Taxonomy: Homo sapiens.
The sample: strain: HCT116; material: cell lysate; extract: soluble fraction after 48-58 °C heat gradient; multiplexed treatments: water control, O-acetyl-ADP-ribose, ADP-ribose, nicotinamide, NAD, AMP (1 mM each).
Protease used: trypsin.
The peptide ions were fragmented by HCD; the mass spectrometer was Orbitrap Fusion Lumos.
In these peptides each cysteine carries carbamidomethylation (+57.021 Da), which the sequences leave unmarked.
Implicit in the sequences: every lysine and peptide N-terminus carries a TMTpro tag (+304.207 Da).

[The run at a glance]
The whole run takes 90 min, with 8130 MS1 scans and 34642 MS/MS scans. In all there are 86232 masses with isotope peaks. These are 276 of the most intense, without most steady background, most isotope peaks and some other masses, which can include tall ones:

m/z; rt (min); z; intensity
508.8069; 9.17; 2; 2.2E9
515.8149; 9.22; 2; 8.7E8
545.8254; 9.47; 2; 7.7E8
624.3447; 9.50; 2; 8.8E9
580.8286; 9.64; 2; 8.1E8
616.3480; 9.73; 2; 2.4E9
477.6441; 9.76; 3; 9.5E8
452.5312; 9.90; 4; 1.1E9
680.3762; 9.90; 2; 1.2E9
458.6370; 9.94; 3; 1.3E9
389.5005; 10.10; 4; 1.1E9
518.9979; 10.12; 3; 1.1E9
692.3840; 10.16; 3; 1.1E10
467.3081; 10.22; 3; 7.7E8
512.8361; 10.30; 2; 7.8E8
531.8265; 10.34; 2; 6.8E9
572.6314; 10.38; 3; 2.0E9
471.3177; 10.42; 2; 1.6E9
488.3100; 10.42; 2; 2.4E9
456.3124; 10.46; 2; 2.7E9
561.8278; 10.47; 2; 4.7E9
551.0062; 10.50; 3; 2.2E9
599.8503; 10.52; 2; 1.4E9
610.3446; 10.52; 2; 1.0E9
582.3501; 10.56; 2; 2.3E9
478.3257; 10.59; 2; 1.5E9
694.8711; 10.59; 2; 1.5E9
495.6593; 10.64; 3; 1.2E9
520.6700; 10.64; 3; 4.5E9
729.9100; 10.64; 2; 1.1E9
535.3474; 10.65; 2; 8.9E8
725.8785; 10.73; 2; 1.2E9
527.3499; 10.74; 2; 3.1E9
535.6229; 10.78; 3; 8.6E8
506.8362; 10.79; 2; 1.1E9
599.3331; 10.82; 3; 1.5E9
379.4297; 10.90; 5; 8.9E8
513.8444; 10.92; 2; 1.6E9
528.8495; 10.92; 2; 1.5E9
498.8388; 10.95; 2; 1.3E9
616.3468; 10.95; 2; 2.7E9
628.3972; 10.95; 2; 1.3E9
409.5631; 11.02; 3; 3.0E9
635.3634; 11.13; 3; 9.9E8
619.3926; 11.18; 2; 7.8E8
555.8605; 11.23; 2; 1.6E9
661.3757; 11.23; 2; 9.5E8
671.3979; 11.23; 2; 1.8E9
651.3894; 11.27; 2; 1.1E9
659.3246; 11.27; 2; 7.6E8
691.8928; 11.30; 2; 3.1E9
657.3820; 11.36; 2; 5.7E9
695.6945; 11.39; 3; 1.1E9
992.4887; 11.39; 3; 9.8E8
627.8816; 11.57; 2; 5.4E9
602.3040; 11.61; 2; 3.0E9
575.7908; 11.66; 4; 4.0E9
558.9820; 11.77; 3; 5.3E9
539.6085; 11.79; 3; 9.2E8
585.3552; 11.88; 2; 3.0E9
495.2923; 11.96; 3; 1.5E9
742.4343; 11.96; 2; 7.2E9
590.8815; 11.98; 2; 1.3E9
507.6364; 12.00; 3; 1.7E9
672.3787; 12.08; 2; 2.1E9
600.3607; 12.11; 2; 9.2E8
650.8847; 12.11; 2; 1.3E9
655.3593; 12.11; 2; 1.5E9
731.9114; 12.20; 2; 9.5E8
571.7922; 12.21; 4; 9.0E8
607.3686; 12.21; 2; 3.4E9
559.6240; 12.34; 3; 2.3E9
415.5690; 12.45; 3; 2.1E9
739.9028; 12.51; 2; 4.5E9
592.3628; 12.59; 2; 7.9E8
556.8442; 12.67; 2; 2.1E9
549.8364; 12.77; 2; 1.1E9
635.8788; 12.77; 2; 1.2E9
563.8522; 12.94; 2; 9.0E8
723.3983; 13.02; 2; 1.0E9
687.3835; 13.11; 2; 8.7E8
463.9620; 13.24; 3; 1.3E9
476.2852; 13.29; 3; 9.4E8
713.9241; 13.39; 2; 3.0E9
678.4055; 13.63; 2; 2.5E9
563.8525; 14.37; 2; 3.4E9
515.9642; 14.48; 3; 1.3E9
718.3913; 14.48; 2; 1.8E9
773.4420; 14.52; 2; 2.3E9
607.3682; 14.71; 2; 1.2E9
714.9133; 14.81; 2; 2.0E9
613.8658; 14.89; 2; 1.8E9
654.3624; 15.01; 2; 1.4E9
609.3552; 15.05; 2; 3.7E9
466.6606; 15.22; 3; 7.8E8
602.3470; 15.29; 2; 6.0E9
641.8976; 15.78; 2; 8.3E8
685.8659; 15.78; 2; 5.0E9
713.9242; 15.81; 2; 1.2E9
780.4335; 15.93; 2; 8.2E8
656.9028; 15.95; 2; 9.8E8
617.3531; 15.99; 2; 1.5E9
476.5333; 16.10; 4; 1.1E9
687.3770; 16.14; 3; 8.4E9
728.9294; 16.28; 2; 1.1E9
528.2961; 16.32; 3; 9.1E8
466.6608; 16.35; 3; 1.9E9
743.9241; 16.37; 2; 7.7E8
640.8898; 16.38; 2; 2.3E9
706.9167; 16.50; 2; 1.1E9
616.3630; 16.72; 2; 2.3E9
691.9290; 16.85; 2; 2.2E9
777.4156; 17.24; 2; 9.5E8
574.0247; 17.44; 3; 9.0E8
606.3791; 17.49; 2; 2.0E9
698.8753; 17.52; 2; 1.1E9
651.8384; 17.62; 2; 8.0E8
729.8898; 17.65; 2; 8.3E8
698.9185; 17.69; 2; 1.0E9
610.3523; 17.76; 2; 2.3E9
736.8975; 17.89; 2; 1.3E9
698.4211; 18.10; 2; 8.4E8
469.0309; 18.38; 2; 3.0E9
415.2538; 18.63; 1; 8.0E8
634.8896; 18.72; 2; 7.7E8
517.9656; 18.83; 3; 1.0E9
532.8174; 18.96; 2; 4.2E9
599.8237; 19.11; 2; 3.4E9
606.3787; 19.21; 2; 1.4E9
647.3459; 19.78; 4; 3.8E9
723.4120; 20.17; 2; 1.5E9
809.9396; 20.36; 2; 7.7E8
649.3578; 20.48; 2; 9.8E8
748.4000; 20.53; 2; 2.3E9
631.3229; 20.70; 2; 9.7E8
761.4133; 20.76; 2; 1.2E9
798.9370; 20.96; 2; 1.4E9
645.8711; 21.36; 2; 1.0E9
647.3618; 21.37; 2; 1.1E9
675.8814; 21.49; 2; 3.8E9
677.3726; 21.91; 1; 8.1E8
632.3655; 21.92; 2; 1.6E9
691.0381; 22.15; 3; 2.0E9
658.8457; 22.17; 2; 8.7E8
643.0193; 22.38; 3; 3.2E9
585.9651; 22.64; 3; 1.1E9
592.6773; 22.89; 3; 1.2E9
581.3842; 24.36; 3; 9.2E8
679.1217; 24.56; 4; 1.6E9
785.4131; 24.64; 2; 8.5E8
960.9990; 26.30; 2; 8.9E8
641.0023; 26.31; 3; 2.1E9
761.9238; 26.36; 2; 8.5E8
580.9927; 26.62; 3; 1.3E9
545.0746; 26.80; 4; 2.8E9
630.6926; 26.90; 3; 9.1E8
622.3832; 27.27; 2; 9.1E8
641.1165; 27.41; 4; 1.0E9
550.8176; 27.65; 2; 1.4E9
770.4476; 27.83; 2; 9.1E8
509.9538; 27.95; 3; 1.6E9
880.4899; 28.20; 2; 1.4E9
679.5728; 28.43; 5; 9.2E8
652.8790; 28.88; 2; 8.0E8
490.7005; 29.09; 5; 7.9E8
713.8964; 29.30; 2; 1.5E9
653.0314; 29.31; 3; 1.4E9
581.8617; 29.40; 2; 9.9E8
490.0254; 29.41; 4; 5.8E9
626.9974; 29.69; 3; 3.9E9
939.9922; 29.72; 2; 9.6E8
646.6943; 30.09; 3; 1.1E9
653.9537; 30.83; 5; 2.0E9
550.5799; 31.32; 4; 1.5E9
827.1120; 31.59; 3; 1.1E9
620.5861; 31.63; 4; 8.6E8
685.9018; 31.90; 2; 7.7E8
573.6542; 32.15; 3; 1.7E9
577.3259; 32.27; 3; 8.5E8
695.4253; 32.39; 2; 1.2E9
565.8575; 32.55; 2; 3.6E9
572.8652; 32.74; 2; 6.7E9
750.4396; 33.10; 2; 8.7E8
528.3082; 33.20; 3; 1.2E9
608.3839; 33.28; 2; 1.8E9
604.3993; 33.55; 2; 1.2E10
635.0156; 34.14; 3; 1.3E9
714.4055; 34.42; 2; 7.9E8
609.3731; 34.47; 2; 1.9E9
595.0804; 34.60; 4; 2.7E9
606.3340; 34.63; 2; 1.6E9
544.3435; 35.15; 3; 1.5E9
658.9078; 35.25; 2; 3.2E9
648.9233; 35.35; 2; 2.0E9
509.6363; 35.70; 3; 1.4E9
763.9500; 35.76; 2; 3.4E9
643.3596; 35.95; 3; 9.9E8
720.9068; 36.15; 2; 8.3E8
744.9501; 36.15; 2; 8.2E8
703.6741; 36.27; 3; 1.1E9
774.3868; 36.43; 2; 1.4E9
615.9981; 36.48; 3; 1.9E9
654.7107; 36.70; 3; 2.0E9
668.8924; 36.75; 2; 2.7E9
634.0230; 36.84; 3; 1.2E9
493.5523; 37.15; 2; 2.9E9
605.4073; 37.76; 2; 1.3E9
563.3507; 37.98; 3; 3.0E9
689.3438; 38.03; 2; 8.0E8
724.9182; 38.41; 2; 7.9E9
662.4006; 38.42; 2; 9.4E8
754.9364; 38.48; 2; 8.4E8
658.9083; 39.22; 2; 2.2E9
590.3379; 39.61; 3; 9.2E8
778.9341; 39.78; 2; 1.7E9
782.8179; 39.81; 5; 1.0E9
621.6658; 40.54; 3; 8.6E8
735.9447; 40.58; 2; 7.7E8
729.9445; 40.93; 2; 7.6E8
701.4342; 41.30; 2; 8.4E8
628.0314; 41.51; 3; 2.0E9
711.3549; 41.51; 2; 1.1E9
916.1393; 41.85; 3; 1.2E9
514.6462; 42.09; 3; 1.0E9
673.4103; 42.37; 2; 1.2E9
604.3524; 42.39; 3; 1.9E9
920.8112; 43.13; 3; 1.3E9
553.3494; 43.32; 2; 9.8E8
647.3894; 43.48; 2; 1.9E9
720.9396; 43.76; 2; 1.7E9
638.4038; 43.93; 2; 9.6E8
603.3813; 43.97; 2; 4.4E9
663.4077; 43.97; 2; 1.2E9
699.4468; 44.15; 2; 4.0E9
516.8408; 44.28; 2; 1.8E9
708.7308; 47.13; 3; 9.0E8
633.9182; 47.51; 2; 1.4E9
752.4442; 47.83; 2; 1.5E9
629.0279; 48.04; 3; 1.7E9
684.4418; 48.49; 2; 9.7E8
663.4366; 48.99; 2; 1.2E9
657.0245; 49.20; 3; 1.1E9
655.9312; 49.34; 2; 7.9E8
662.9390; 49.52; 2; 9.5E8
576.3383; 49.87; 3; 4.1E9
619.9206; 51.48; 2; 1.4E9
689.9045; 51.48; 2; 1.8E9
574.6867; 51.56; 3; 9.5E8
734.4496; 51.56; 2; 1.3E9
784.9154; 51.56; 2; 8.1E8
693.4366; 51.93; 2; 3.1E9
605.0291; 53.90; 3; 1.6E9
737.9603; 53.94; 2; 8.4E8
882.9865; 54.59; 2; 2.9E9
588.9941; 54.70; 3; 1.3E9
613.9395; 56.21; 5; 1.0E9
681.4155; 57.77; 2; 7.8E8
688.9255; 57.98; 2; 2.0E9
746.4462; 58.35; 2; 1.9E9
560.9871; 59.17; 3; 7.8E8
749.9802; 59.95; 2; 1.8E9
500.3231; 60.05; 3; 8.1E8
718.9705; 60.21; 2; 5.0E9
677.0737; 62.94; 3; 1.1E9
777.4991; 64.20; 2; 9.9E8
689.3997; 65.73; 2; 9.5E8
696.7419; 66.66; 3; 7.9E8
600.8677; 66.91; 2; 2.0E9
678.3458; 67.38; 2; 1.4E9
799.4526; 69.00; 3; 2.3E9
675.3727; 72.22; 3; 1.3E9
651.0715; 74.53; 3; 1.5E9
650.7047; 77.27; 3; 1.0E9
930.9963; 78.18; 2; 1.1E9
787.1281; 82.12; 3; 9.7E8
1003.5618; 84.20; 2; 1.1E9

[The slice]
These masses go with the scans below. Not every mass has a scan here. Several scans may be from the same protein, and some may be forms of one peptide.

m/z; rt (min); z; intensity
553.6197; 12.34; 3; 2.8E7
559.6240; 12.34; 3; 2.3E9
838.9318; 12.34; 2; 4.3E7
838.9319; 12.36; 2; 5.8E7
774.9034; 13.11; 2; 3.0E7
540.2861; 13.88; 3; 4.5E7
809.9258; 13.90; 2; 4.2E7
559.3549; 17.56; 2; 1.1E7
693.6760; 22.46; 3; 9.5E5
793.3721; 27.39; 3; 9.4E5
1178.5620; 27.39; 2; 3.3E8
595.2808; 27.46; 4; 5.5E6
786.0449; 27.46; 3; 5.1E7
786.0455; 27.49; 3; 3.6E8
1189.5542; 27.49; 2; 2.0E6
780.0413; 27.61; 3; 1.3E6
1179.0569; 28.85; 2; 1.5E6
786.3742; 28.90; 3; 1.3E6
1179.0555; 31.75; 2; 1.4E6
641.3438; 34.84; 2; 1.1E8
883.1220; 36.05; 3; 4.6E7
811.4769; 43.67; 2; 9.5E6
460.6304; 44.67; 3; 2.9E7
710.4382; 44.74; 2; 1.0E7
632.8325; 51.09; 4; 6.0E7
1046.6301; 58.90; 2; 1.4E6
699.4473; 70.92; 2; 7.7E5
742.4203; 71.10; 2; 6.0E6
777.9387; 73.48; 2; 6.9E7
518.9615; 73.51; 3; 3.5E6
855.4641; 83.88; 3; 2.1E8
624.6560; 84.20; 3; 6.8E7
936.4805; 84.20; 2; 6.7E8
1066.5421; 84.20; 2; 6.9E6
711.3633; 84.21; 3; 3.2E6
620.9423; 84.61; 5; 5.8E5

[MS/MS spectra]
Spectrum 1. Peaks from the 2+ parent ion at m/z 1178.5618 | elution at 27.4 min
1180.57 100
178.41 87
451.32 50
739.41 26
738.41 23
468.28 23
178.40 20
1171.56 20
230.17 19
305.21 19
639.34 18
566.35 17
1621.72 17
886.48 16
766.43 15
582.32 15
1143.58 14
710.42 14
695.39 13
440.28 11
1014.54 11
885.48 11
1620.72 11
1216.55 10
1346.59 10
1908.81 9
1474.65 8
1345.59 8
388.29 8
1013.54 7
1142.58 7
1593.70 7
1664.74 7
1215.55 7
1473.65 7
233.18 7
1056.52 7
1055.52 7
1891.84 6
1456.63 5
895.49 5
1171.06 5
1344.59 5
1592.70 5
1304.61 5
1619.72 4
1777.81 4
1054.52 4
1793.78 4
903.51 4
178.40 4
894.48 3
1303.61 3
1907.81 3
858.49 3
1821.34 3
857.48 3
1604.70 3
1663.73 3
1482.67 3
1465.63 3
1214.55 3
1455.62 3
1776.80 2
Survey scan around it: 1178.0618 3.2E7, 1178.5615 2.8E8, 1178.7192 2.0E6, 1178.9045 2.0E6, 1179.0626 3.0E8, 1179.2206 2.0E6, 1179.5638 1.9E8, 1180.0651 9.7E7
Identified fragments: y1 (451.32) | y2 (566.35) | y3 (695.39) | y4 (766.43) | y5 (894.48) | y6 (1054.52) | y7 (1214.55) | b1 (468.28) | b2 (582.32) | b3 (639.34) | b4 (738.41) | b5 (885.48) | b6 (1013.54) | b7 (1142.58) | a1 (440.28) | a4 (710.42) | a5 (857.48) | cleaved tag (305.21) | a5 13C (858.49)
Likeliest peptide: YNGVFQECCQAEDK (prob. 99%)
Source protein: Albumin (ALB, P02769, Bos taurus), a common contaminant

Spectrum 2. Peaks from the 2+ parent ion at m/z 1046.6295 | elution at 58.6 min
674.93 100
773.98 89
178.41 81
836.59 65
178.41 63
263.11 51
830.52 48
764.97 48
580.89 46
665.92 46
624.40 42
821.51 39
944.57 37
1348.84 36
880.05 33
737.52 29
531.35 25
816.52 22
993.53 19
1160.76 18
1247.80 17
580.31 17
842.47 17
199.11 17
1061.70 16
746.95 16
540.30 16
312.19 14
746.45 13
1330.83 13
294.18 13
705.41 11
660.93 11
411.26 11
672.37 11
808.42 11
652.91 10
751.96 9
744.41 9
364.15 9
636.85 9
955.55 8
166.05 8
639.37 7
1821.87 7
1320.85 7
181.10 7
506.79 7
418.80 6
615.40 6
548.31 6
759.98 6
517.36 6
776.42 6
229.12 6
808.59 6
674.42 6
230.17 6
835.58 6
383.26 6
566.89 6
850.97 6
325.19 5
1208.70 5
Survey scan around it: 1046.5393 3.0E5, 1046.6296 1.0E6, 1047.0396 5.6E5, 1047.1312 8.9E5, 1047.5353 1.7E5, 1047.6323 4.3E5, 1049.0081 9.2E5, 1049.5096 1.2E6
Identified fragments: y7 (744.41) | b1 (737.52) | b2 (836.59) | b4 (1061.70) | b5 (1160.76) | b6 (1247.80) | b7 (1348.84) | b7++ (674.93) | b9++ (773.98) | b10++ (830.52) | b11++ (880.05) | b12++ (944.57) | b7-H2O (1330.83) | b7-H2O++ (665.92) | b9-H2O++ (764.97) | b10-H2O++ (821.51) | a2 (808.59) | a7 (1320.85) | internal-TP-H2O (181.10) | internal-TP (199.11) | internal-VE (229.12) | internal-PTL-H2O (294.18) | internal-PTL (312.19) | internal-VPQ (325.19) | internal-PTLV (411.26) | internal-PTLVE (540.30) | internal-PTLVEV (639.37)
Likeliest peptide: KVPQVSTPTLVEVS (prob. 99%)
Source protein: Albumin (ALB, P02769, Bos taurus), a common contaminant

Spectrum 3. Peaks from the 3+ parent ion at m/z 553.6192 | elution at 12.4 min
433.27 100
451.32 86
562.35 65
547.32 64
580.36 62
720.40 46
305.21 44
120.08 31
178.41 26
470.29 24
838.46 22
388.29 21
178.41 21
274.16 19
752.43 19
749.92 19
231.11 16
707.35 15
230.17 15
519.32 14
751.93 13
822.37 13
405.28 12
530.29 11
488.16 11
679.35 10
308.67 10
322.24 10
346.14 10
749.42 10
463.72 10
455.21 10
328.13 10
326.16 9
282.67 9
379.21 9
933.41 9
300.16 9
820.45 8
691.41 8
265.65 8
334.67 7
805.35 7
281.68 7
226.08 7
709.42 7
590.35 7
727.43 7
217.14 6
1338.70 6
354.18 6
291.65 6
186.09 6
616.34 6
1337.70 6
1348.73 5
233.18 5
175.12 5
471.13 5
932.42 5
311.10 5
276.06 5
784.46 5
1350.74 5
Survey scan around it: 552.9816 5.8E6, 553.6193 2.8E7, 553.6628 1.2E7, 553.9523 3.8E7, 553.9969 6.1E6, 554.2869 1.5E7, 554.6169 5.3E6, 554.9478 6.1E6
Identified fragments: none made
Likeliest peptide: unidentified

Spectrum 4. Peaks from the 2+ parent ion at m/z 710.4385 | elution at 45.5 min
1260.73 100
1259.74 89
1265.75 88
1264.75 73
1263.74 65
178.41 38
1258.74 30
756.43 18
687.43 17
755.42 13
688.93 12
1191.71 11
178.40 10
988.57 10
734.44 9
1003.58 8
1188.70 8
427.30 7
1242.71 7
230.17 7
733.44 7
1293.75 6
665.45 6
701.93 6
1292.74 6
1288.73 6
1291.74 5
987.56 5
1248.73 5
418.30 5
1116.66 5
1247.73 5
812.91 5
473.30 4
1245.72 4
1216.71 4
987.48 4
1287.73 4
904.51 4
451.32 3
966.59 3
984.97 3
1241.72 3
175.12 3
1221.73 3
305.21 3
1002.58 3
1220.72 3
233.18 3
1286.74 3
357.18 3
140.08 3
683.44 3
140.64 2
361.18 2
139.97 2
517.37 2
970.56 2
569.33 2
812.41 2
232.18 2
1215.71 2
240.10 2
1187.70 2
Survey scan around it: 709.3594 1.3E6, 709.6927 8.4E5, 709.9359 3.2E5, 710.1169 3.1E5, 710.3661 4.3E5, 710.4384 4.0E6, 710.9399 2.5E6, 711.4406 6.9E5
Identified fragments: none made
Likeliest peptide: no peptide assigned

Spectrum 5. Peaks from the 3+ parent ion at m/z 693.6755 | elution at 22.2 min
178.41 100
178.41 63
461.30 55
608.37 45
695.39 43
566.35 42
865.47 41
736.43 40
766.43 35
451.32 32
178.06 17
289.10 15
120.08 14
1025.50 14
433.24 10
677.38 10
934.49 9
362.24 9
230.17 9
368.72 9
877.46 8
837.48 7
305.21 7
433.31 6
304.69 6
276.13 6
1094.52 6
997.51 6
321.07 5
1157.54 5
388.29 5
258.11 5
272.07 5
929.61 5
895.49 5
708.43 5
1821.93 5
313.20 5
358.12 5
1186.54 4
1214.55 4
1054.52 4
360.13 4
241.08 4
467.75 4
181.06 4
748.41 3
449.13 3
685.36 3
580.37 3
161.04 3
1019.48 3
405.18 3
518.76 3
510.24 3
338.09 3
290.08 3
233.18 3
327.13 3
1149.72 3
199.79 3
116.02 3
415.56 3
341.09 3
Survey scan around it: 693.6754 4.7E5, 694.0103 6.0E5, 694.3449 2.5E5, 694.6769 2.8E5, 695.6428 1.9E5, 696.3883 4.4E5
Relative to scan 1, this peptide measures about 277.10 Da lighter. The peaks in common include scan 1's y1, y2, y3, y4, y6 and y7. Moved by the same mass: that scan's b3 to 362.24 (b1 here), b4 to 461.30 (b2 here), b5 to 608.37 (b3 here), b6 to 736.43 (b4 here), b7 to 865.47 (b5 here).
Identified fragments: y1 (451.32) | y2 (566.35) | y3 (695.39) | y4 (766.43) | y6 (1054.52) | y7 (1214.55) | b1 (362.24) | b2 (461.30) | b3 (608.37) | b4 (736.43) | b5 (865.47) | b6 (1025.50) | y3-H2O (677.38) | y4-H2O (748.41) | y5-NH3 (877.46) | y6-H2O++ (518.76) | a2 (433.31) | a3 (580.37) | a4 (708.43) | a5 (837.48) | a6 (997.51) | internal-QE (258.11) | internal-EC-H2O (272.07) | internal-FQ (276.13) | internal-CQ (289.10) | internal-EC (290.08) | internal-CC (321.07) | internal-CQA (360.13) | internal-FQE (405.18) | internal-CCQ (449.13) | immonium F (120.08) | cleaved tag (305.21)
Likeliest peptide: GVFQECCQAEDK (prob. 99%)
Source protein: Albumin (ALB, P02769, Bos taurus), a common contaminant

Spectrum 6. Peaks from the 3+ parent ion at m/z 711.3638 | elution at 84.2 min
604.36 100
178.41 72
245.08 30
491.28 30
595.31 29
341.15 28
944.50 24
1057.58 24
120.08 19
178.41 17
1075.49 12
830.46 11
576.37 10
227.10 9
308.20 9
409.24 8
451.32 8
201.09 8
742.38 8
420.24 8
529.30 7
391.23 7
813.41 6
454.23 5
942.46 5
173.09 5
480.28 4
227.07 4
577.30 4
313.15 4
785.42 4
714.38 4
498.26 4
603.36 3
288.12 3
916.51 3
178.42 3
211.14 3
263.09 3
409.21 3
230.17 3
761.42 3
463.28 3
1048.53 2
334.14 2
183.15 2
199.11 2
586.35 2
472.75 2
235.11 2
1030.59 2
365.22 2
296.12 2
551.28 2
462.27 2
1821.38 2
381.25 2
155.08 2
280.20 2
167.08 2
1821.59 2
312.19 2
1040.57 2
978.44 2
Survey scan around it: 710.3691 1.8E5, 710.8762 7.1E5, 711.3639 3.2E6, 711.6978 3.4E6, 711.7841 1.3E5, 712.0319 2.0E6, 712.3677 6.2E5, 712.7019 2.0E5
Identified fragments: y2 (263.09) | y9 (978.44) | y10 (1075.49) | b1 (420.24) | b2 (491.28) | b3 (604.36) | b5 (830.46) | b6 (944.50) | b7 (1057.58) | y2-H2O (245.08) | b3-H2O (586.35) | a2 (463.28) | a3 (576.37) | a6 (916.51) | internal-TA-H2O (155.08) | internal-TA (173.09) | internal-IP-CO (183.15) | internal-PE-CO (199.11) | internal-AE (201.09) | internal-IP (211.14) | internal-PE (227.10) | internal-TAD (288.12) | internal-LPP (308.20) | internal-PLT (312.19) | internal-ADF (334.14) | internal-PEN (341.15) | internal-PPLT (409.24) | internal-IPEN (454.23) | internal-PPLTA (480.28) | internal-PLTAD (498.26) | internal-PENLP (551.28) | internal-PPLTAD (595.31) | immonium F (120.08)
Likeliest peptide: DAIPENLPPLTADFAED (prob. 99%)
Source protein: Albumin (ALB, P02769, Bos taurus), a common contaminant

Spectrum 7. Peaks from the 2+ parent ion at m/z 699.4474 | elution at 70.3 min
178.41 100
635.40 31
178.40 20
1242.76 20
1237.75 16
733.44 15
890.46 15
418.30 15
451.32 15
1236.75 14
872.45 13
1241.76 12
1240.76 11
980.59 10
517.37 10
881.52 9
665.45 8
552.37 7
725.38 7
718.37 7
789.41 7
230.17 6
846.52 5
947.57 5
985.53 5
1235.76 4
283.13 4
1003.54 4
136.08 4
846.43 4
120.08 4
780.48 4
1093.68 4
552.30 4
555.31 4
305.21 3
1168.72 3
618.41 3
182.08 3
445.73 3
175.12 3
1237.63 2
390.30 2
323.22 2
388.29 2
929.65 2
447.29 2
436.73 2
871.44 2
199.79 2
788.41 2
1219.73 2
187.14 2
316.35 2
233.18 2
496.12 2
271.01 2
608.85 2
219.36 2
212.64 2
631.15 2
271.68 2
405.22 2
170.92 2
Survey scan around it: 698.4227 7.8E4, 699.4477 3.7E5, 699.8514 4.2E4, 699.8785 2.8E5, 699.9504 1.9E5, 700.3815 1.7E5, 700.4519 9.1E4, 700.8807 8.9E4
Identified fragments: y1 (451.32) | y2 (552.37) | y3 (665.45) | y4 (780.48) | y5 (881.52) | y6 (980.59) | b1 (418.30) | b2 (517.37) | b3 (618.41) | b4 (733.44) | b5 (846.52) | b6 (947.57) | a1 (390.30) | cleaved tag (305.21)
Likeliest peptide: LVTDLTK (prob. 99%)
Source protein: Albumin (ALB, P02769, Bos taurus), a common contaminant

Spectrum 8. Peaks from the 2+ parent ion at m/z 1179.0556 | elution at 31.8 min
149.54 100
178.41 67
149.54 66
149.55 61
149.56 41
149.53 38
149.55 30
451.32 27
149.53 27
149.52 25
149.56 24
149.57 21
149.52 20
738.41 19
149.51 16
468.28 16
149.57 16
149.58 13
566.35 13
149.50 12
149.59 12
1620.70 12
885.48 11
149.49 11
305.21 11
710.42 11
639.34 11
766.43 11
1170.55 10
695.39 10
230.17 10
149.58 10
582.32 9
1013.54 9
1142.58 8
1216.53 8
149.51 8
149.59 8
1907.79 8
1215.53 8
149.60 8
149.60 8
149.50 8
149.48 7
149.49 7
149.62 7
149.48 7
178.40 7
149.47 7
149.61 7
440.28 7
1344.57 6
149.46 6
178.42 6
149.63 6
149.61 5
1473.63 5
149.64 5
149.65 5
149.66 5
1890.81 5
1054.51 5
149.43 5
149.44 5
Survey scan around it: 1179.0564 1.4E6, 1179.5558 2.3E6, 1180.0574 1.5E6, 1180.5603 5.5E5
Against scan 1, the neutral mass is about 0.99 Da heavier. Shared peaks include scan 1's b4, b5, b6, b7, y1, y2, y3 and y4. Moved by the same mass: that scan's y7 to 1215.53.
Identified fragments: y1 (451.32) | y2 (566.35) | y3 (695.39) | y4 (766.43) | y7 (1215.53) | y8 (1344.57) | b1 (468.28) | b2 (582.32) | b3 (639.34) | b4 (738.41) | b5 (885.48) | b6 (1013.54) | b7 (1142.58) | a1 (440.28) | a4 (710.42) | p-NH3++ (1170.55) | cleaved tag (305.21) | y7 13C (1216.53)
Likeliest peptide: YNGVFQECCQ[Deamidated]AEDK (prob. 99%)
Source protein: Albumin (ALB, P02769, Bos taurus), a common contaminant

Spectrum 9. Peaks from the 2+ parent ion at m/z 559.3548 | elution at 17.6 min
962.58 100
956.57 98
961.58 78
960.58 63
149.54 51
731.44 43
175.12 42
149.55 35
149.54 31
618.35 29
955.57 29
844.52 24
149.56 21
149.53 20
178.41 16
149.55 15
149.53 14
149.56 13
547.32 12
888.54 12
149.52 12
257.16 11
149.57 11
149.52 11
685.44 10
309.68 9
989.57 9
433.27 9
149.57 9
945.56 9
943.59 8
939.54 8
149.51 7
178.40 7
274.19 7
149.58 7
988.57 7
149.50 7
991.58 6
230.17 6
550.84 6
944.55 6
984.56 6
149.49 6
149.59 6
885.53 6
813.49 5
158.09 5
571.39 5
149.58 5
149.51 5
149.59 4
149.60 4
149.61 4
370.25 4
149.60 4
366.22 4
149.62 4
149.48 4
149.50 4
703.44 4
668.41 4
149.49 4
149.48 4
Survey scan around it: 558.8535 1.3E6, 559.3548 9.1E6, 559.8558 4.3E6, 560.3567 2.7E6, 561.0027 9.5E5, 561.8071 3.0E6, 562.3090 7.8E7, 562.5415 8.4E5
Identified fragments: y1 (175.12) | y2 (274.19) | y5 (571.39) | y6 (685.44) | b1 (433.27) | b2 (547.32) | b3 (618.35) | b4 (731.44) | b5 (844.52) | b6 (943.59) | y1-NH3 (158.09) | y2-NH3 (257.16) | y3-NH3 (370.25) | y6-NH3 (668.41) | a4 (703.44) | p-NH3++ (550.84)
Likeliest peptide: QNALIVR (prob. 75%); or QNALLVR (prob. 25%)
Source protein: Albumin (ALB, P02769, Bos taurus), a common contaminant

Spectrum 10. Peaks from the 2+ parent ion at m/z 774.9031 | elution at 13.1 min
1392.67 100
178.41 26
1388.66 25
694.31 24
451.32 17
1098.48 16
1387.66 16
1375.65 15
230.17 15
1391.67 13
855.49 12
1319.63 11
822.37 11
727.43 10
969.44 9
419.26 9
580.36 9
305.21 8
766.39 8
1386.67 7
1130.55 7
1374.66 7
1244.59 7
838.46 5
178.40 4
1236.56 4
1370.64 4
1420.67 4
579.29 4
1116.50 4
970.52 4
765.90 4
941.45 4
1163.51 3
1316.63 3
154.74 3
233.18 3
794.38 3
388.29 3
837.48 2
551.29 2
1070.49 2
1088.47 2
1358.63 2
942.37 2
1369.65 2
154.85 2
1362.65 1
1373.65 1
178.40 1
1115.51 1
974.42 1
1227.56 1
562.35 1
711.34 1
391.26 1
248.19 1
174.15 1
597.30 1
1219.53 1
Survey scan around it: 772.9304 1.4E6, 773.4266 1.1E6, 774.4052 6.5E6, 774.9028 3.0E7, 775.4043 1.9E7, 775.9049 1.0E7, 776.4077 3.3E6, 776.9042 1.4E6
Identified fragments: y1 (451.32) | y2 (580.36) | y3 (727.43) | y4 (855.49) | y5 (970.52) | y6 (1130.55) | b1 (419.26) | b2 (579.29) | b3 (694.31) | b4 (822.37) | b5 (969.44) | b6 (1098.48) | y2-H2O (562.35) | y4-H2O (837.48) | y4-NH3 (838.46) | a1 (391.26) | a2 (551.29) | a4 (794.38) | a5 (941.45) | a6 (1070.49) | p-H2O++ (765.90) | p-NH3++ (766.39) | cleaved tag (305.21)
Likeliest peptide: NCDQFEK (prob. 99%)
Source protein: Albumin (ALB, P02769, Bos taurus), a common contaminant

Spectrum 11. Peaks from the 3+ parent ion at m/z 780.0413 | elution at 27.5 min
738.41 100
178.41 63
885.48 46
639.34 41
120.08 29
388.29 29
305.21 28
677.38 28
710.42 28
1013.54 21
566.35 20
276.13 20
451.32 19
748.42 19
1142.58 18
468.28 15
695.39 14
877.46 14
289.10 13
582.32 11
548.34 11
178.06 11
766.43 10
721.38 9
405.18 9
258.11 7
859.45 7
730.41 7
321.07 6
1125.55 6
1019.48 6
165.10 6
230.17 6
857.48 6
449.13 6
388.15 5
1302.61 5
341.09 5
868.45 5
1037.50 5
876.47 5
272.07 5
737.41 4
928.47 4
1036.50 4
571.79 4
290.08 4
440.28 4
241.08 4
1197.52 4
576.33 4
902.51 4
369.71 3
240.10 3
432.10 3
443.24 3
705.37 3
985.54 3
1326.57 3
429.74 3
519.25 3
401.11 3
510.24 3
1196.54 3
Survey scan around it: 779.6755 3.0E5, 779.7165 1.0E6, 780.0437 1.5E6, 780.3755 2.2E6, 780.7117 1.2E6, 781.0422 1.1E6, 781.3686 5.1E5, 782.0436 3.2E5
Identified fragments: none made
Likeliest peptide: unidentified

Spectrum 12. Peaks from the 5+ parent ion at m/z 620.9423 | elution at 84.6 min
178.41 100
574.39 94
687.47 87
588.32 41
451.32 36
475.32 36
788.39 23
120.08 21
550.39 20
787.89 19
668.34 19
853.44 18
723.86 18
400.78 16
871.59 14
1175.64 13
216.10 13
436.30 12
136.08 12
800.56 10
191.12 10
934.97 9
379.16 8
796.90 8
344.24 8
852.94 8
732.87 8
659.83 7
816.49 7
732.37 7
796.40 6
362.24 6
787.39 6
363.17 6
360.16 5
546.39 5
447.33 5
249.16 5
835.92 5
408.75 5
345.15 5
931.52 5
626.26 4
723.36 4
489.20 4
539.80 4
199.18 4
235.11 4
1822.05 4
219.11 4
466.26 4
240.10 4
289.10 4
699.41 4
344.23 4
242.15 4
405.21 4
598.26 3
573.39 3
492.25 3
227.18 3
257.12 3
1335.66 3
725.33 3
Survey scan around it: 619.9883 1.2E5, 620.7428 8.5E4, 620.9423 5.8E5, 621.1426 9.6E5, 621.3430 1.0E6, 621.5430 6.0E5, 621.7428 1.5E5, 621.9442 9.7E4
Identified fragments: y1 (451.32) | y2 (550.39) | y3++ (344.23) | y4 (816.49) | y4++ (408.75) | y5 (931.52) | y5++ (466.26) | y6++ (539.80) | y7 (1175.64) | y7++ (588.32) | y8 (1335.66) | y8++ (668.34) | y9++ (732.37) | y10++ (796.40) | y11++ (852.94) | b1 (362.24) | b2 (475.32) | b3 (574.39) | b4 (687.47) | b5 (800.56) | b6 (871.59) | y8-NH3++ (659.83) | y9-H2O++ (723.36) | y9-NH3++ (723.86) | y10-H2O++ (787.39) | y10-NH3++ (787.89) | a2 (447.33) | a3 (546.39) | internal-AF-CO (191.12) | internal-LI-CO (199.18) | internal-SQ (216.10) | internal-AF (219.11) | internal-LI (227.18) | internal-FS (235.11) | internal-LQ (242.15) | internal-QQ (257.12) | internal-QC (289.10) | internal-FSQ-H2O (345.15) | internal-PFD (360.16) | internal-FSQ (363.17) | internal-SQY (379.16) | internal-QYL (405.21) | internal-PFDE (489.20) | internal-SQYL (492.25) | internal-PFDEH (626.26) | internal-PFDEHV (725.33) | immonium F (120.08) | immonium Y (136.08) | y9++ 13C (732.87) | y10-NH3++ 13C (788.39) | y10++ 13C (796.90)
Likeliest peptide: GLVLIAFSQYLQQCPFDEHVK (prob. 99%)
Source protein: Albumin (ALB, P02769, Bos taurus), a common contaminant

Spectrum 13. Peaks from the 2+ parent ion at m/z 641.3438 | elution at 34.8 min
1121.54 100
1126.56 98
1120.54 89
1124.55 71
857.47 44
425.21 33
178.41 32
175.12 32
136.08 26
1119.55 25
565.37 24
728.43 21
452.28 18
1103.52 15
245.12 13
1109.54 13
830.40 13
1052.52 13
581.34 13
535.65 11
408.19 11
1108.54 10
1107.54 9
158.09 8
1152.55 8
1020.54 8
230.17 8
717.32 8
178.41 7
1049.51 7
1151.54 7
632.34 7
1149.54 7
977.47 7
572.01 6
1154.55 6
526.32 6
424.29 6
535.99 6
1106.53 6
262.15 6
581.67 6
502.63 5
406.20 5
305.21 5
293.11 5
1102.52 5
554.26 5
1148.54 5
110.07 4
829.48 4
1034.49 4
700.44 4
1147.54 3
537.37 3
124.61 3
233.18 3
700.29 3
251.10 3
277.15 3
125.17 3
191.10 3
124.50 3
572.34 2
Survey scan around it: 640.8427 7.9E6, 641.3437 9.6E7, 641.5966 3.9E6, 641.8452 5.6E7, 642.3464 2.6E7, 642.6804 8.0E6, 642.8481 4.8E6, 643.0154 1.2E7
Identified fragments: y1 (175.12) | y2 (262.15) | y3 (425.21) | y4 (554.26) | y5 (717.32) | y6 (830.40) | b1 (452.28) | b2 (565.37) | b3 (728.43) | b4 (857.47) | b5 (1020.54) | y1-NH3 (158.09) | y2-NH3 (245.12) | y3-NH3 (408.19) | y5-NH3 (700.29) | a1 (424.29) | a2 (537.37) | a3 (700.44) | a4 (829.48) | p-H2O++ (632.34) | internal-LYE (406.20) | immonium Y (136.08) | cleaved tag (305.21)
Likeliest peptide: FLYEYSR (prob. 99%)
Source protein: Albumin (ALB, P02769, Bos taurus), a common contaminant

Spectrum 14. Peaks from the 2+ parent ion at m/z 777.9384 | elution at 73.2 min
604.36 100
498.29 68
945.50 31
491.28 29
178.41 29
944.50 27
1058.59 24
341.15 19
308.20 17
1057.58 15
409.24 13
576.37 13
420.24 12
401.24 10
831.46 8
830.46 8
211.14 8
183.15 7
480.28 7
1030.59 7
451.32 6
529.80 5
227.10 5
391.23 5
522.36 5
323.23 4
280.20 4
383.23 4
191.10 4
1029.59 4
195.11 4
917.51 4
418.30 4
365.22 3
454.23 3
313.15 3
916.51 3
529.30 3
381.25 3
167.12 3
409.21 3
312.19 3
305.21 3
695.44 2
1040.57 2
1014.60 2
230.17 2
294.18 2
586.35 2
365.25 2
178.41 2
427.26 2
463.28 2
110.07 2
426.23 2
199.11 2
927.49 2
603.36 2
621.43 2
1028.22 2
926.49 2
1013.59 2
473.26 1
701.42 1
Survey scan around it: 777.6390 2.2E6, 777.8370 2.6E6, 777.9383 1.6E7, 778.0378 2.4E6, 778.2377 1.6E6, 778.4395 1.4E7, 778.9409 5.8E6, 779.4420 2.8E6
Relative to scan 6, this peptide measures about 577.21 Da lighter. Recurring here: scan 6's b1, b2, b3, b5, b6 and b7. Moved by the same mass: scan 6's y9 to 401.24 (y4 here), y10 to 498.29 (y5 here).
Identified fragments: y2 (191.10) | y4 (401.24) | y5 (498.29) | b1 (420.24) | b2 (491.28) | b3 (604.36) | b4 (701.42) | b5 (830.46) | b6 (944.50) | b7 (1057.58) | y4-H2O (383.23) | y5-H2O (480.28) | b3-H2O (586.35) | b6-H2O (926.49) | a2 (463.28) | a3 (576.37) | a6 (916.51) | a7 (1029.59) | internal-PP-CO (167.12) | internal-IP-CO (183.15) | internal-PP (195.11) | internal-PE-CO (199.11) | internal-IP (211.14) | internal-PE (227.10) | internal-PLT-H2O (294.18) | internal-LPP (308.20) | internal-PLT (312.19) | internal-PEN (341.15) | internal-PPLT (409.24) | internal-IPEN (454.23) | cleaved tag (305.21) | b5 13C (831.46) | b6-H2O 13C (927.49) | b6 13C (945.50)
Likeliest peptide: DAIPENLPPLTA (prob. 99%)
Source protein: Albumin (ALB, P02769, Bos taurus), a common contaminant

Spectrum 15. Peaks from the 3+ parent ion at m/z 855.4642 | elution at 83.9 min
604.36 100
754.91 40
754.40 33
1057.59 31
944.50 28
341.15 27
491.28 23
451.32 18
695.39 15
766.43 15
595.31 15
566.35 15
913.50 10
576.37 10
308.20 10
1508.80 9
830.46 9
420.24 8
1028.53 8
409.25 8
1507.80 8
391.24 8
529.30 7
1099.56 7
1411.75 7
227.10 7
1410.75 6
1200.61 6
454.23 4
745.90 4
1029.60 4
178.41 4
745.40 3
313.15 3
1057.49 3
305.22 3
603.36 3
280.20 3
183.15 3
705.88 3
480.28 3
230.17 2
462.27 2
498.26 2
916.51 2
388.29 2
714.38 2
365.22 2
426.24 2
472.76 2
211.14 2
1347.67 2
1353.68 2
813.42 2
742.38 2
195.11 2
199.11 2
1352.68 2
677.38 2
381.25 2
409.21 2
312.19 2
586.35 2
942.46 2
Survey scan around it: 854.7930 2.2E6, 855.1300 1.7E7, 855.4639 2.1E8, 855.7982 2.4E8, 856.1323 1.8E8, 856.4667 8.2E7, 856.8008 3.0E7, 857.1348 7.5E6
Against scan 6, the neutral mass is about 432.30 Da heavier. Recurring here: that scan's b1, b2, b3, b5, b6 and b7. Moved by the same mass: that scan's y2 to 695.39 (y3 here), y9 to 1410.75 (y10 here), y10 to 1507.80 (y11 here).
Identified fragments: y1 (451.32) | y2 (566.35) | y3 (695.39) | y4 (766.43) | y5 (913.50) | y6 (1028.53) | y7 (1099.56) | y8 (1200.61) | y10 (1410.75) | y10++ (705.88) | y11 (1507.80) | y11++ (754.40) | b1 (420.24) | b2 (491.28) | b3 (604.36) | b5 (830.46) | b6 (944.50) | b7 (1057.59) | y3-H2O (677.38) | y11-H2O++ (745.40) | b3-H2O (586.35) | a3 (576.37) | a6 (916.51) | a7 (1029.60) | internal-IP-CO (183.15) | internal-PP (195.11) | internal-PE-CO (199.11) | internal-IP (211.14) | internal-PE (227.10) | internal-LPP (308.20) | internal-PLT (312.19) | internal-PEN (341.15) | internal-PPLT (409.25) | internal-IPEN (454.23) | internal-PPLTA (480.28) | internal-PLTAD (498.26) | internal-PPLTAD (595.31) | cleaved tag (305.22) | y11-H2O++ 13C (745.90) | y11++ 13C (754.91) | y10 13C (1411.75) | y11 13C (1508.80)
Likeliest peptide: DAIPENLPPLTADFAEDK (prob. 99%)
Source protein: Albumin (ALB, P02769, Bos taurus), a common contaminant

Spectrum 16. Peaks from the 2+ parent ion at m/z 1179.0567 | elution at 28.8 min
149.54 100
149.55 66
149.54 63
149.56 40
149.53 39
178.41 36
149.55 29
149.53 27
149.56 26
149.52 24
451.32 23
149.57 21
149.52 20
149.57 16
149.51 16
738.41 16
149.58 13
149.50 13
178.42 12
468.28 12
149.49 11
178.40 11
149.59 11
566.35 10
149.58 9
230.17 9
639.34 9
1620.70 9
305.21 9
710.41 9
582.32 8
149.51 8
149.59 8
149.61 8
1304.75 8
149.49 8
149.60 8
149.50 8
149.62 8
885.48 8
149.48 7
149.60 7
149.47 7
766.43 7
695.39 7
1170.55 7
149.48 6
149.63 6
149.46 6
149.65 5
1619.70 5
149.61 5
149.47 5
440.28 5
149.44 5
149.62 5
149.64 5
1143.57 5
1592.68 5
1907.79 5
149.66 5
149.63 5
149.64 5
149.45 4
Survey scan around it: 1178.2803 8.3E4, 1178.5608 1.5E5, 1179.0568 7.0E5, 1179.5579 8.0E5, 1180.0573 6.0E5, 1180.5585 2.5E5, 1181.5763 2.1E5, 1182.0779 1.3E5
Same precursor as scan 8, but 3 min earlier. A modification may sit on another residue here, which would move the fragments between the two sites. The peaks in common include that scan's b2, b3, b4, b5, y1, y2, y3 and y4.
Identified fragments: y1 (451.32) | y2 (566.35) | y3 (695.39) | y4 (766.43) | y10 (1619.70) | b1 (468.28) | b2 (582.32) | b3 (639.34) | b4 (738.41) | b5 (885.48) | b7 (1143.57) | a1 (440.28) | a4 (710.41) | p-NH3++ (1170.55) | cleaved tag (305.21) | y10 13C (1620.70)
Likeliest peptide: YNGVFQ[Deamidated]ECCQAEDK (prob. 85%); or none of these (prob. 15%)
Source protein: Albumin (ALB, P02769, Bos taurus), a common contaminant

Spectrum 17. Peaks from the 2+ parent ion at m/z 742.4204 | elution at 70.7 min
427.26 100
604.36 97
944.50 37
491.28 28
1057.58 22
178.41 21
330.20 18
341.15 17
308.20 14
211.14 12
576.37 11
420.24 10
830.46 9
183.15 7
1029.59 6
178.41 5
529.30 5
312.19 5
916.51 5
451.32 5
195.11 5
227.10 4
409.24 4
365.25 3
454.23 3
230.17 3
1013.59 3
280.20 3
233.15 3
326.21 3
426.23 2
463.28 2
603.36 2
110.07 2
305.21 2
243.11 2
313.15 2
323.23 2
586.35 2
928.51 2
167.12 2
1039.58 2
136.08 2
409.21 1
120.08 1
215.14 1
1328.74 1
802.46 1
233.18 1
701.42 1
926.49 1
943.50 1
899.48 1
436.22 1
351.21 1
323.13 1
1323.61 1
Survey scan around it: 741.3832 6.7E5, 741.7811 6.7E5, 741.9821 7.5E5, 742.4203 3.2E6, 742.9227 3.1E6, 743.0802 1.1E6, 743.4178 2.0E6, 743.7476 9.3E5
Compared with scan 14, this peptide measures about 71.04 Da lighter. The peaks in common include scan 14's b1, b2, b3, b4, b5, b6 and b7. Shifted by that mass: scan 14's y4 to 330.20 (y3 here), y5 to 427.26 (y4 here).
Identified fragments: y2 (233.15) | y3 (330.20) | y4 (427.26) | b1 (420.24) | b2 (491.28) | b3 (604.36) | b4 (701.42) | b5 (830.46) | b6 (944.50) | b7 (1057.58) | y2-H2O (215.14) | y3-H2O (312.19) | y4-H2O (409.24) | b3-H2O (586.35) | b6-H2O (926.49) | b7-H2O (1039.58) | a2 (463.28) | a3 (576.37) | a5 (802.46) | a6 (916.51) | a7 (1029.59) | internal-PP-CO (167.12) | internal-IP-CO (183.15) | internal-PP (195.11) | internal-IP (211.14) | internal-PE (227.10) | internal-LPP (308.20) | internal-PEN-H2O (323.13) | internal-PEN (341.15) | internal-IPEN (454.23) | cleaved tag (305.21)
Likeliest peptide: DAIPENLPPLT (prob. 99%)
Source protein: Albumin (ALB, P02769, Bos taurus), a common contaminant

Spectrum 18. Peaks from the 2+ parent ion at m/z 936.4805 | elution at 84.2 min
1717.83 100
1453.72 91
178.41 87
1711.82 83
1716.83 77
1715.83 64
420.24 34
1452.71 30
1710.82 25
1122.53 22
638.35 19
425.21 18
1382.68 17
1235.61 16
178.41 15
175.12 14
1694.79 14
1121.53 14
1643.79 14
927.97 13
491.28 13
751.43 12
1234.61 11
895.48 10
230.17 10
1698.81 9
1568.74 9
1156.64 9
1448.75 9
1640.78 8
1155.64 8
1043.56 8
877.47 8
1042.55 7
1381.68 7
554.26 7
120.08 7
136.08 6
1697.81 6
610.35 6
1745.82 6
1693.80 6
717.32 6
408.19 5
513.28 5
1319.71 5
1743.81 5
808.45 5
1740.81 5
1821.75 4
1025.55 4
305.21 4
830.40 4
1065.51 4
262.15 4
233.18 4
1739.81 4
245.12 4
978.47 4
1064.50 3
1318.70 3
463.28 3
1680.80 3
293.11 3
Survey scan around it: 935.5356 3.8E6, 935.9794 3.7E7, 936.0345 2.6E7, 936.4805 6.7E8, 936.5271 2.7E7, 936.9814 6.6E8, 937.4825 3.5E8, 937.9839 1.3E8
Against scan 13, this peptide measures about 590.27 Da heavier. Recurring here: that scan's y1, y2, y3, y4, y5 and y6. Moved by the same mass: that scan's b1 to 1042.55 (b7 here), b2 to 1155.64 (b8 here), b3 to 1318.70 (b9 here).
Identified fragments: y1 (175.12) | y2 (262.15) | y3 (425.21) | y4 (554.26) | y5 (717.32) | y6 (830.40) | y8 (1064.50) | y9 (1121.53) | y10 (1234.61) | y11 (1381.68) | y12 (1452.71) | b1 (420.24) | b2 (491.28) | b3 (638.35) | b4 (751.43) | b5 (808.45) | b6 (895.48) | b7 (1042.55) | b8 (1155.64) | b9 (1318.70) | y2-NH3 (245.12) | y3-NH3 (408.19) | b6-H2O (877.47) | a2 (463.28) | a3 (610.35) | immonium F (120.08) | immonium Y (136.08) | cleaved tag (305.21) | b7 13C (1043.56) | y8 13C (1065.51) | b8 13C (1156.64) | y10 13C (1235.61) | b9 13C (1319.71)
Likeliest peptide: DAFLGSFLYEYSR (prob. 99%)
Source protein: Albumin (ALB, P02769, Bos taurus), a common contaminant

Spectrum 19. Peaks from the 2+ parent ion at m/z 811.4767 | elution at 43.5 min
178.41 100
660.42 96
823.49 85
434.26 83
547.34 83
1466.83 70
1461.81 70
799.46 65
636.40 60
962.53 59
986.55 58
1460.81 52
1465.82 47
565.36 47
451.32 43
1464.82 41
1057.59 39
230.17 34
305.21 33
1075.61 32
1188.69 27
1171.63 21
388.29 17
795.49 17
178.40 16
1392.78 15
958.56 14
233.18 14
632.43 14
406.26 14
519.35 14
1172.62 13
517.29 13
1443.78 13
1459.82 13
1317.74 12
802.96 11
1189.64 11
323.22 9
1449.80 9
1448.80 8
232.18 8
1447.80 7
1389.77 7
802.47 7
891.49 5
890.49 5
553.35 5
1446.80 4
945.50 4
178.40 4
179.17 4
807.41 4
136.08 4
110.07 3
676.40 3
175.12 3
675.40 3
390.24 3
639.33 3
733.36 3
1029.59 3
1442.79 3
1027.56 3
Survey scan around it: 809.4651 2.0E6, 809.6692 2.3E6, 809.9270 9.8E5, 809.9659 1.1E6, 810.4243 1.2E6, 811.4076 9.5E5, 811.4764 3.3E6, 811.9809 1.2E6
Identified fragments: y1 (451.32) | y2 (565.36) | y3 (636.40) | y4 (799.46) | y5 (962.53) | y6 (1075.61) | y7 (1188.69) | b1 (434.26) | b2 (547.34) | b3 (660.42) | b4 (823.49) | b5 (986.55) | b6 (1057.59) | b7 (1171.63) | y5-NH3 (945.50) | a1 (406.26) | a2 (519.35) | a3 (632.43) | a4 (795.49) | a5 (958.56) | a6 (1029.59) | p-H2O++ (802.47) | p-NH3++ (802.96) | internal-LLY (390.24) | immonium Y (136.08) | cleaved tag (305.21)
Likeliest peptide: ELLYYANK (prob. 99%)
Source protein: Albumin (ALB, P02769, Bos taurus), a common contaminant

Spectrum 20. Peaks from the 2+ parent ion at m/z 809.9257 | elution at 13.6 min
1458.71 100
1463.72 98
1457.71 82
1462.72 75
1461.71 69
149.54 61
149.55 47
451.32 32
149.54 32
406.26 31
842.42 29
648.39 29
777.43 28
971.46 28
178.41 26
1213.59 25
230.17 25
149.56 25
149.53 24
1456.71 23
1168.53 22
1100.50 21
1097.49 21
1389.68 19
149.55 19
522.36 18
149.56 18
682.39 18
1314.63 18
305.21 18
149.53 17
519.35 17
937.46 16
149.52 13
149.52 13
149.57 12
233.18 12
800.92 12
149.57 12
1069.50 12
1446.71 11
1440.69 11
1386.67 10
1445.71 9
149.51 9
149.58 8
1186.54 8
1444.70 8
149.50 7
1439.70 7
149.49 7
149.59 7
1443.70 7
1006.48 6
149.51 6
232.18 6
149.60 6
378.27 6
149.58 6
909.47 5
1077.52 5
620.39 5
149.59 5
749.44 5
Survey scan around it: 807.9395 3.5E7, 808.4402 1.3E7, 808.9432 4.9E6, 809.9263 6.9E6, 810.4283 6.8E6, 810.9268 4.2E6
Identified fragments: y1 (451.32) | y2 (522.36) | y3 (682.39) | y4 (842.42) | y5 (971.46) | y6 (1100.50) | y7 (1213.59) | b1 (406.26) | b2 (519.35) | b3 (648.39) | b4 (777.43) | b5 (937.46) | b6 (1097.49) | b7 (1168.53) | a1 (378.27) | a3 (620.39) | a4 (749.44) | a5 (909.47) | a6 (1069.50) | p-H2O++ (800.92) | cleaved tag (305.21)
Likeliest peptide: TLEECCAK (prob. 99%)
Source protein: Albumin (ALB, P02769, Bos taurus), a common contaminant

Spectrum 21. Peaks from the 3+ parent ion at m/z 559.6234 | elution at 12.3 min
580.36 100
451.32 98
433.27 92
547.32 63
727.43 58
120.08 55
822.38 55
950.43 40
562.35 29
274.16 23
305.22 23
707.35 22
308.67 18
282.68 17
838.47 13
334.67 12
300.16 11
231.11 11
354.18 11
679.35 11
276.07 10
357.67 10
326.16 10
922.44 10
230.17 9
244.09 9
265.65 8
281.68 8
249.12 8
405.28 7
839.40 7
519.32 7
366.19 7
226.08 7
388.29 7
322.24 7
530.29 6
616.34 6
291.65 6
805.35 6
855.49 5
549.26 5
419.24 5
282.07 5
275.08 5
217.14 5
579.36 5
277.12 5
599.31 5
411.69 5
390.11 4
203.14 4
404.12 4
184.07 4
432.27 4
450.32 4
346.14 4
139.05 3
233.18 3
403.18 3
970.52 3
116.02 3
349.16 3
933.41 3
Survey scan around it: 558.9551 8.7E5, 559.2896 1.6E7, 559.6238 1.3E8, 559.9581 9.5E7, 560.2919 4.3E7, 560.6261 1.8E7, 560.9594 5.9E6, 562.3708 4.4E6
Compared with scan 10, the neutral mass is about 128.06 Da heavier. Recurring here: that scan's y1, y2, y3, y4 and y5. Shifted by that mass: that scan's b1 to 547.32 (b2 here), b2 to 707.35 (b3 here), b3 to 822.38 (b4 here), b4 to 950.43 (b5 here).
Identified fragments: y1 (451.32) | y2 (580.36) | y3 (727.43) | y4 (855.49) | y5 (970.52) | b1 (433.27) | b2 (547.32) | b3 (707.35) | b4 (822.38) | b5 (950.43) | y2-H2O (562.35) | y2-H2O++ (281.68) | y4-NH3 (838.47) | y4-H2O++ (419.24) | b2-NH3 (530.29) | b4-NH3 (805.35) | b5-NH3 (933.41) | a1 (405.28) | a2 (519.32) | a3 (679.35) | a5 (922.44) | internal-DQ (244.09) | internal-FE-CO (249.12) | internal-NC (275.08) | internal-CD (276.07) | internal-FE (277.12) | internal-NCD (390.11) | internal-CDQ (404.12) | immonium F (120.08) | cleaved tag (305.22)
Likeliest peptide: QNCDQFEK (prob. 99%)
Source protein: Albumin (ALB, P02769, Bos taurus), a common contaminant

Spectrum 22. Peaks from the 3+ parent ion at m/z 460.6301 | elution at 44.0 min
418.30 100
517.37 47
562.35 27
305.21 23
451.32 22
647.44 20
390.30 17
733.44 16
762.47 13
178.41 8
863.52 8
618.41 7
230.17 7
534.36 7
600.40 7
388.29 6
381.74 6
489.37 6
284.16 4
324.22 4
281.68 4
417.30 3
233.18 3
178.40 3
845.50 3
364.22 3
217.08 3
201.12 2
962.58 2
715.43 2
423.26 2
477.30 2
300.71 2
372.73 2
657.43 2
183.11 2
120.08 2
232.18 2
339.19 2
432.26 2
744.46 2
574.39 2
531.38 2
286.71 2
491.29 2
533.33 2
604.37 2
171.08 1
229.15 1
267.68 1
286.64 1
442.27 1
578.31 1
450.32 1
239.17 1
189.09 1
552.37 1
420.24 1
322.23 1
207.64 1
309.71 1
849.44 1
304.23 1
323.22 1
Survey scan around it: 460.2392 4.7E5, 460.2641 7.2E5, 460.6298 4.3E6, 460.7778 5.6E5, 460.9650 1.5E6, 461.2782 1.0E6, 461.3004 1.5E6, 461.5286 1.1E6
Against scan 7, this peptide measures about 18.01 Da lighter. Shared peaks include scan 7's b1, b2, b3, b4 and y1. Shifted by that mass: scan 7's y2 to 534.36, y3 to 647.44, y4 to 762.47, y5 to 863.52, y6 to 962.58.
Identified fragments: y1 (451.32) | y2 (534.36) | y2++ (267.68) | y3 (647.44) | y3++ (324.22) | y4 (762.47) | y4++ (381.74) | y5 (863.52) | y5++ (432.26) | y6 (962.58) | b1 (418.30) | b2 (517.37) | b3 (618.41) | b4 (733.44) | y4-H2O (744.46) | y4-H2O++ (372.73) | y5-H2O (845.50) | y5-H2O++ (423.26) | b3-H2O (600.40) | b4-H2O (715.43) | a1 (390.30) | a2 (489.37) | internal-VT-H2O (183.11) | internal-TD-CO (189.09) | internal-VT (201.12) | internal-TD (217.08) | cleaved tag (305.21)
Likeliest peptide: LVTDLT[Dehydrated]K (prob. 90%)
Source protein: Albumin (ALB, P02769, Bos taurus), a common contaminant

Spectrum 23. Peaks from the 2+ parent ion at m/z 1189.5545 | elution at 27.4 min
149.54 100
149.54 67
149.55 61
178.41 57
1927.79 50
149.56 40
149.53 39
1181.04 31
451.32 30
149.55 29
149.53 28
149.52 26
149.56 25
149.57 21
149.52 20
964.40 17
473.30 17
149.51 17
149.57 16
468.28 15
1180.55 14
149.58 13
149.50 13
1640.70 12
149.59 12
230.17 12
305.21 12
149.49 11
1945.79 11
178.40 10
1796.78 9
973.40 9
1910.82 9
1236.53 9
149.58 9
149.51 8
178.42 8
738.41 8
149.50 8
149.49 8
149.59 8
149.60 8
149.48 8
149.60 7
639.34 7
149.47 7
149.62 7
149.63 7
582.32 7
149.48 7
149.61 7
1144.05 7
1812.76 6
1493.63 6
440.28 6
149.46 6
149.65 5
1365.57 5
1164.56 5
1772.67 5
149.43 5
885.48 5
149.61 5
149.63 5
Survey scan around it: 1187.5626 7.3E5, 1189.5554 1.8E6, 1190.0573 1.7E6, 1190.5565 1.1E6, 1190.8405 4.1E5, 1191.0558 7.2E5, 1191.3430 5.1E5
Relative to scan 1, this peptide measures about 21.99 Da heavier. Recurring here: scan 1's b1, b2, b3, b4, b5 and y1. Moved by the same mass: scan 1's b7 to 1164.56.
Identified fragments: y1 (451.32) | y8 (1365.57) | y9 (1493.63) | y10 (1640.70) | y12 (1796.78) | y13 (1910.82) | b1 (468.28) | b2 (582.32) | b3 (639.34) | b4 (738.41) | b5 (885.48) | b7 (1164.56) | b12 (1812.76) | b13 (1927.79) | a1 (440.28) | p-H2O++ (1180.55) | p-NH3++ (1181.04) | cleaved tag (305.21)
Likeliest peptide: YNGVFQECCQAEDK with a sodium ion in place of a proton (+21.982 Da); the site is not settled (prob. 90%)
Source protein: Albumin (ALB, P02769, Bos taurus), a common contaminant

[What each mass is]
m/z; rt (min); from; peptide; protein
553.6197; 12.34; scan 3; unknown; -
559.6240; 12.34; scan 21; QNCDQFEK; ALB of Bos taurus, a contaminant
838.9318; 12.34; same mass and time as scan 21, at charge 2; QNCDQFEK; ALB of Bos taurus, a contaminant
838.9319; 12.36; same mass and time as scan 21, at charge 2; QNCDQFEK; ALB of Bos taurus, a contaminant
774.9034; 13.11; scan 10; NCDQFEK; ALB of Bos taurus, a contaminant
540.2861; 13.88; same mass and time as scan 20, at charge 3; TLEECCAK; ALB of Bos taurus, a contaminant
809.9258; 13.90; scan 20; TLEECCAK; ALB of Bos taurus, a contaminant
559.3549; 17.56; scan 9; QNALIVR (I or L uncertain); ALB of Bos taurus, a contaminant
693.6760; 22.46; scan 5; GVFQECCQAEDK; ALB of Bos taurus, a contaminant
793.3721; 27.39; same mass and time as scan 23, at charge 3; YNGVFQECCQAEDK + a sodium ion in place of a proton (+21.982 Da) (site open); ALB of Bos taurus, a contaminant
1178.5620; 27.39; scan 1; YNGVFQECCQAEDK; ALB of Bos taurus, a contaminant
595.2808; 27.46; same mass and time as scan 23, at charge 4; YNGVFQECCQAEDK with a sodium ion in place of a proton (+21.982 Da); the site is not settled; ALB of Bos taurus, a contaminant
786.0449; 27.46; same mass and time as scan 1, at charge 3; YNGVFQECCQAEDK; ALB of Bos taurus, a contaminant
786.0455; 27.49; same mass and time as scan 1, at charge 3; YNGVFQECCQAEDK; ALB of Bos taurus, a contaminant
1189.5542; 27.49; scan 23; YNGVFQECCQAEDK with a sodium ion in place of a proton (+21.982 Da); the site is not settled; ALB of Bos taurus, a contaminant
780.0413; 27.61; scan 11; unknown; -
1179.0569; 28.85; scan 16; YNGVFQ[Deamidated]ECCQAEDK; ALB of Bos taurus, a contaminant
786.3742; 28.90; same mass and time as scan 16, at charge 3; YNGVFQ[Deamidated]ECCQAEDK; ALB of Bos taurus, a contaminant
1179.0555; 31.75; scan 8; YNGVFQECCQ[Deamidated]AEDK; ALB of Bos taurus, a contaminant
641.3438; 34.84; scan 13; FLYEYSR; ALB of Bos taurus, a contaminant
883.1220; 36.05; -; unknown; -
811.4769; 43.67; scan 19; ELLYYANK; ALB of Bos taurus, a contaminant
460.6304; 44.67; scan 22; LVTDLT[Dehydrated]K; ALB of Bos taurus, a contaminant
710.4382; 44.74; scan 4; unknown; -
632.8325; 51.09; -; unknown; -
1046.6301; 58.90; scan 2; KVPQVSTPTLVEVS; ALB of Bos taurus, a contaminant
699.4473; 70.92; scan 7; LVTDLTK; ALB of Bos taurus, a contaminant
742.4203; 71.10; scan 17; DAIPENLPPLT; ALB of Bos taurus, a contaminant
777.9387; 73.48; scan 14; DAIPENLPPLTA; ALB of Bos taurus, a contaminant
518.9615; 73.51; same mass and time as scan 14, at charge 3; DAIPENLPPLTA; ALB of Bos taurus, a contaminant
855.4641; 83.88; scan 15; DAIPENLPPLTADFAEDK; ALB of Bos taurus, a contaminant
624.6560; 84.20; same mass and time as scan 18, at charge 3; DAFLGSFLYEYSR; ALB of Bos taurus, a contaminant
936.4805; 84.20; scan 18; DAFLGSFLYEYSR; ALB of Bos taurus, a contaminant
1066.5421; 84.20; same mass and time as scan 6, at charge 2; DAIPENLPPLTADFAED; ALB of Bos taurus, a contaminant
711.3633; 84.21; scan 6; DAIPENLPPLTADFAED; ALB of Bos taurus, a contaminant
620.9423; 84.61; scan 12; GLVLIAFSQYLQQCPFDEHVK; ALB of Bos taurus, a contaminant

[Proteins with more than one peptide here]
- Scans 1, 2, 5, 6, 7, 8, 9, 10, 12, 13, 14, 15, 16, 17, 18, 19, 20, 21, 22 and 23: 16 peptides of Albumin (ALB, P02769, Bos taurus), a common contaminant. These scans cover residues 45-65, 176-197, 257-263, 319-336, 347-359, 379-386, 413-420, 427-433 and 437-450 of its 607 residues.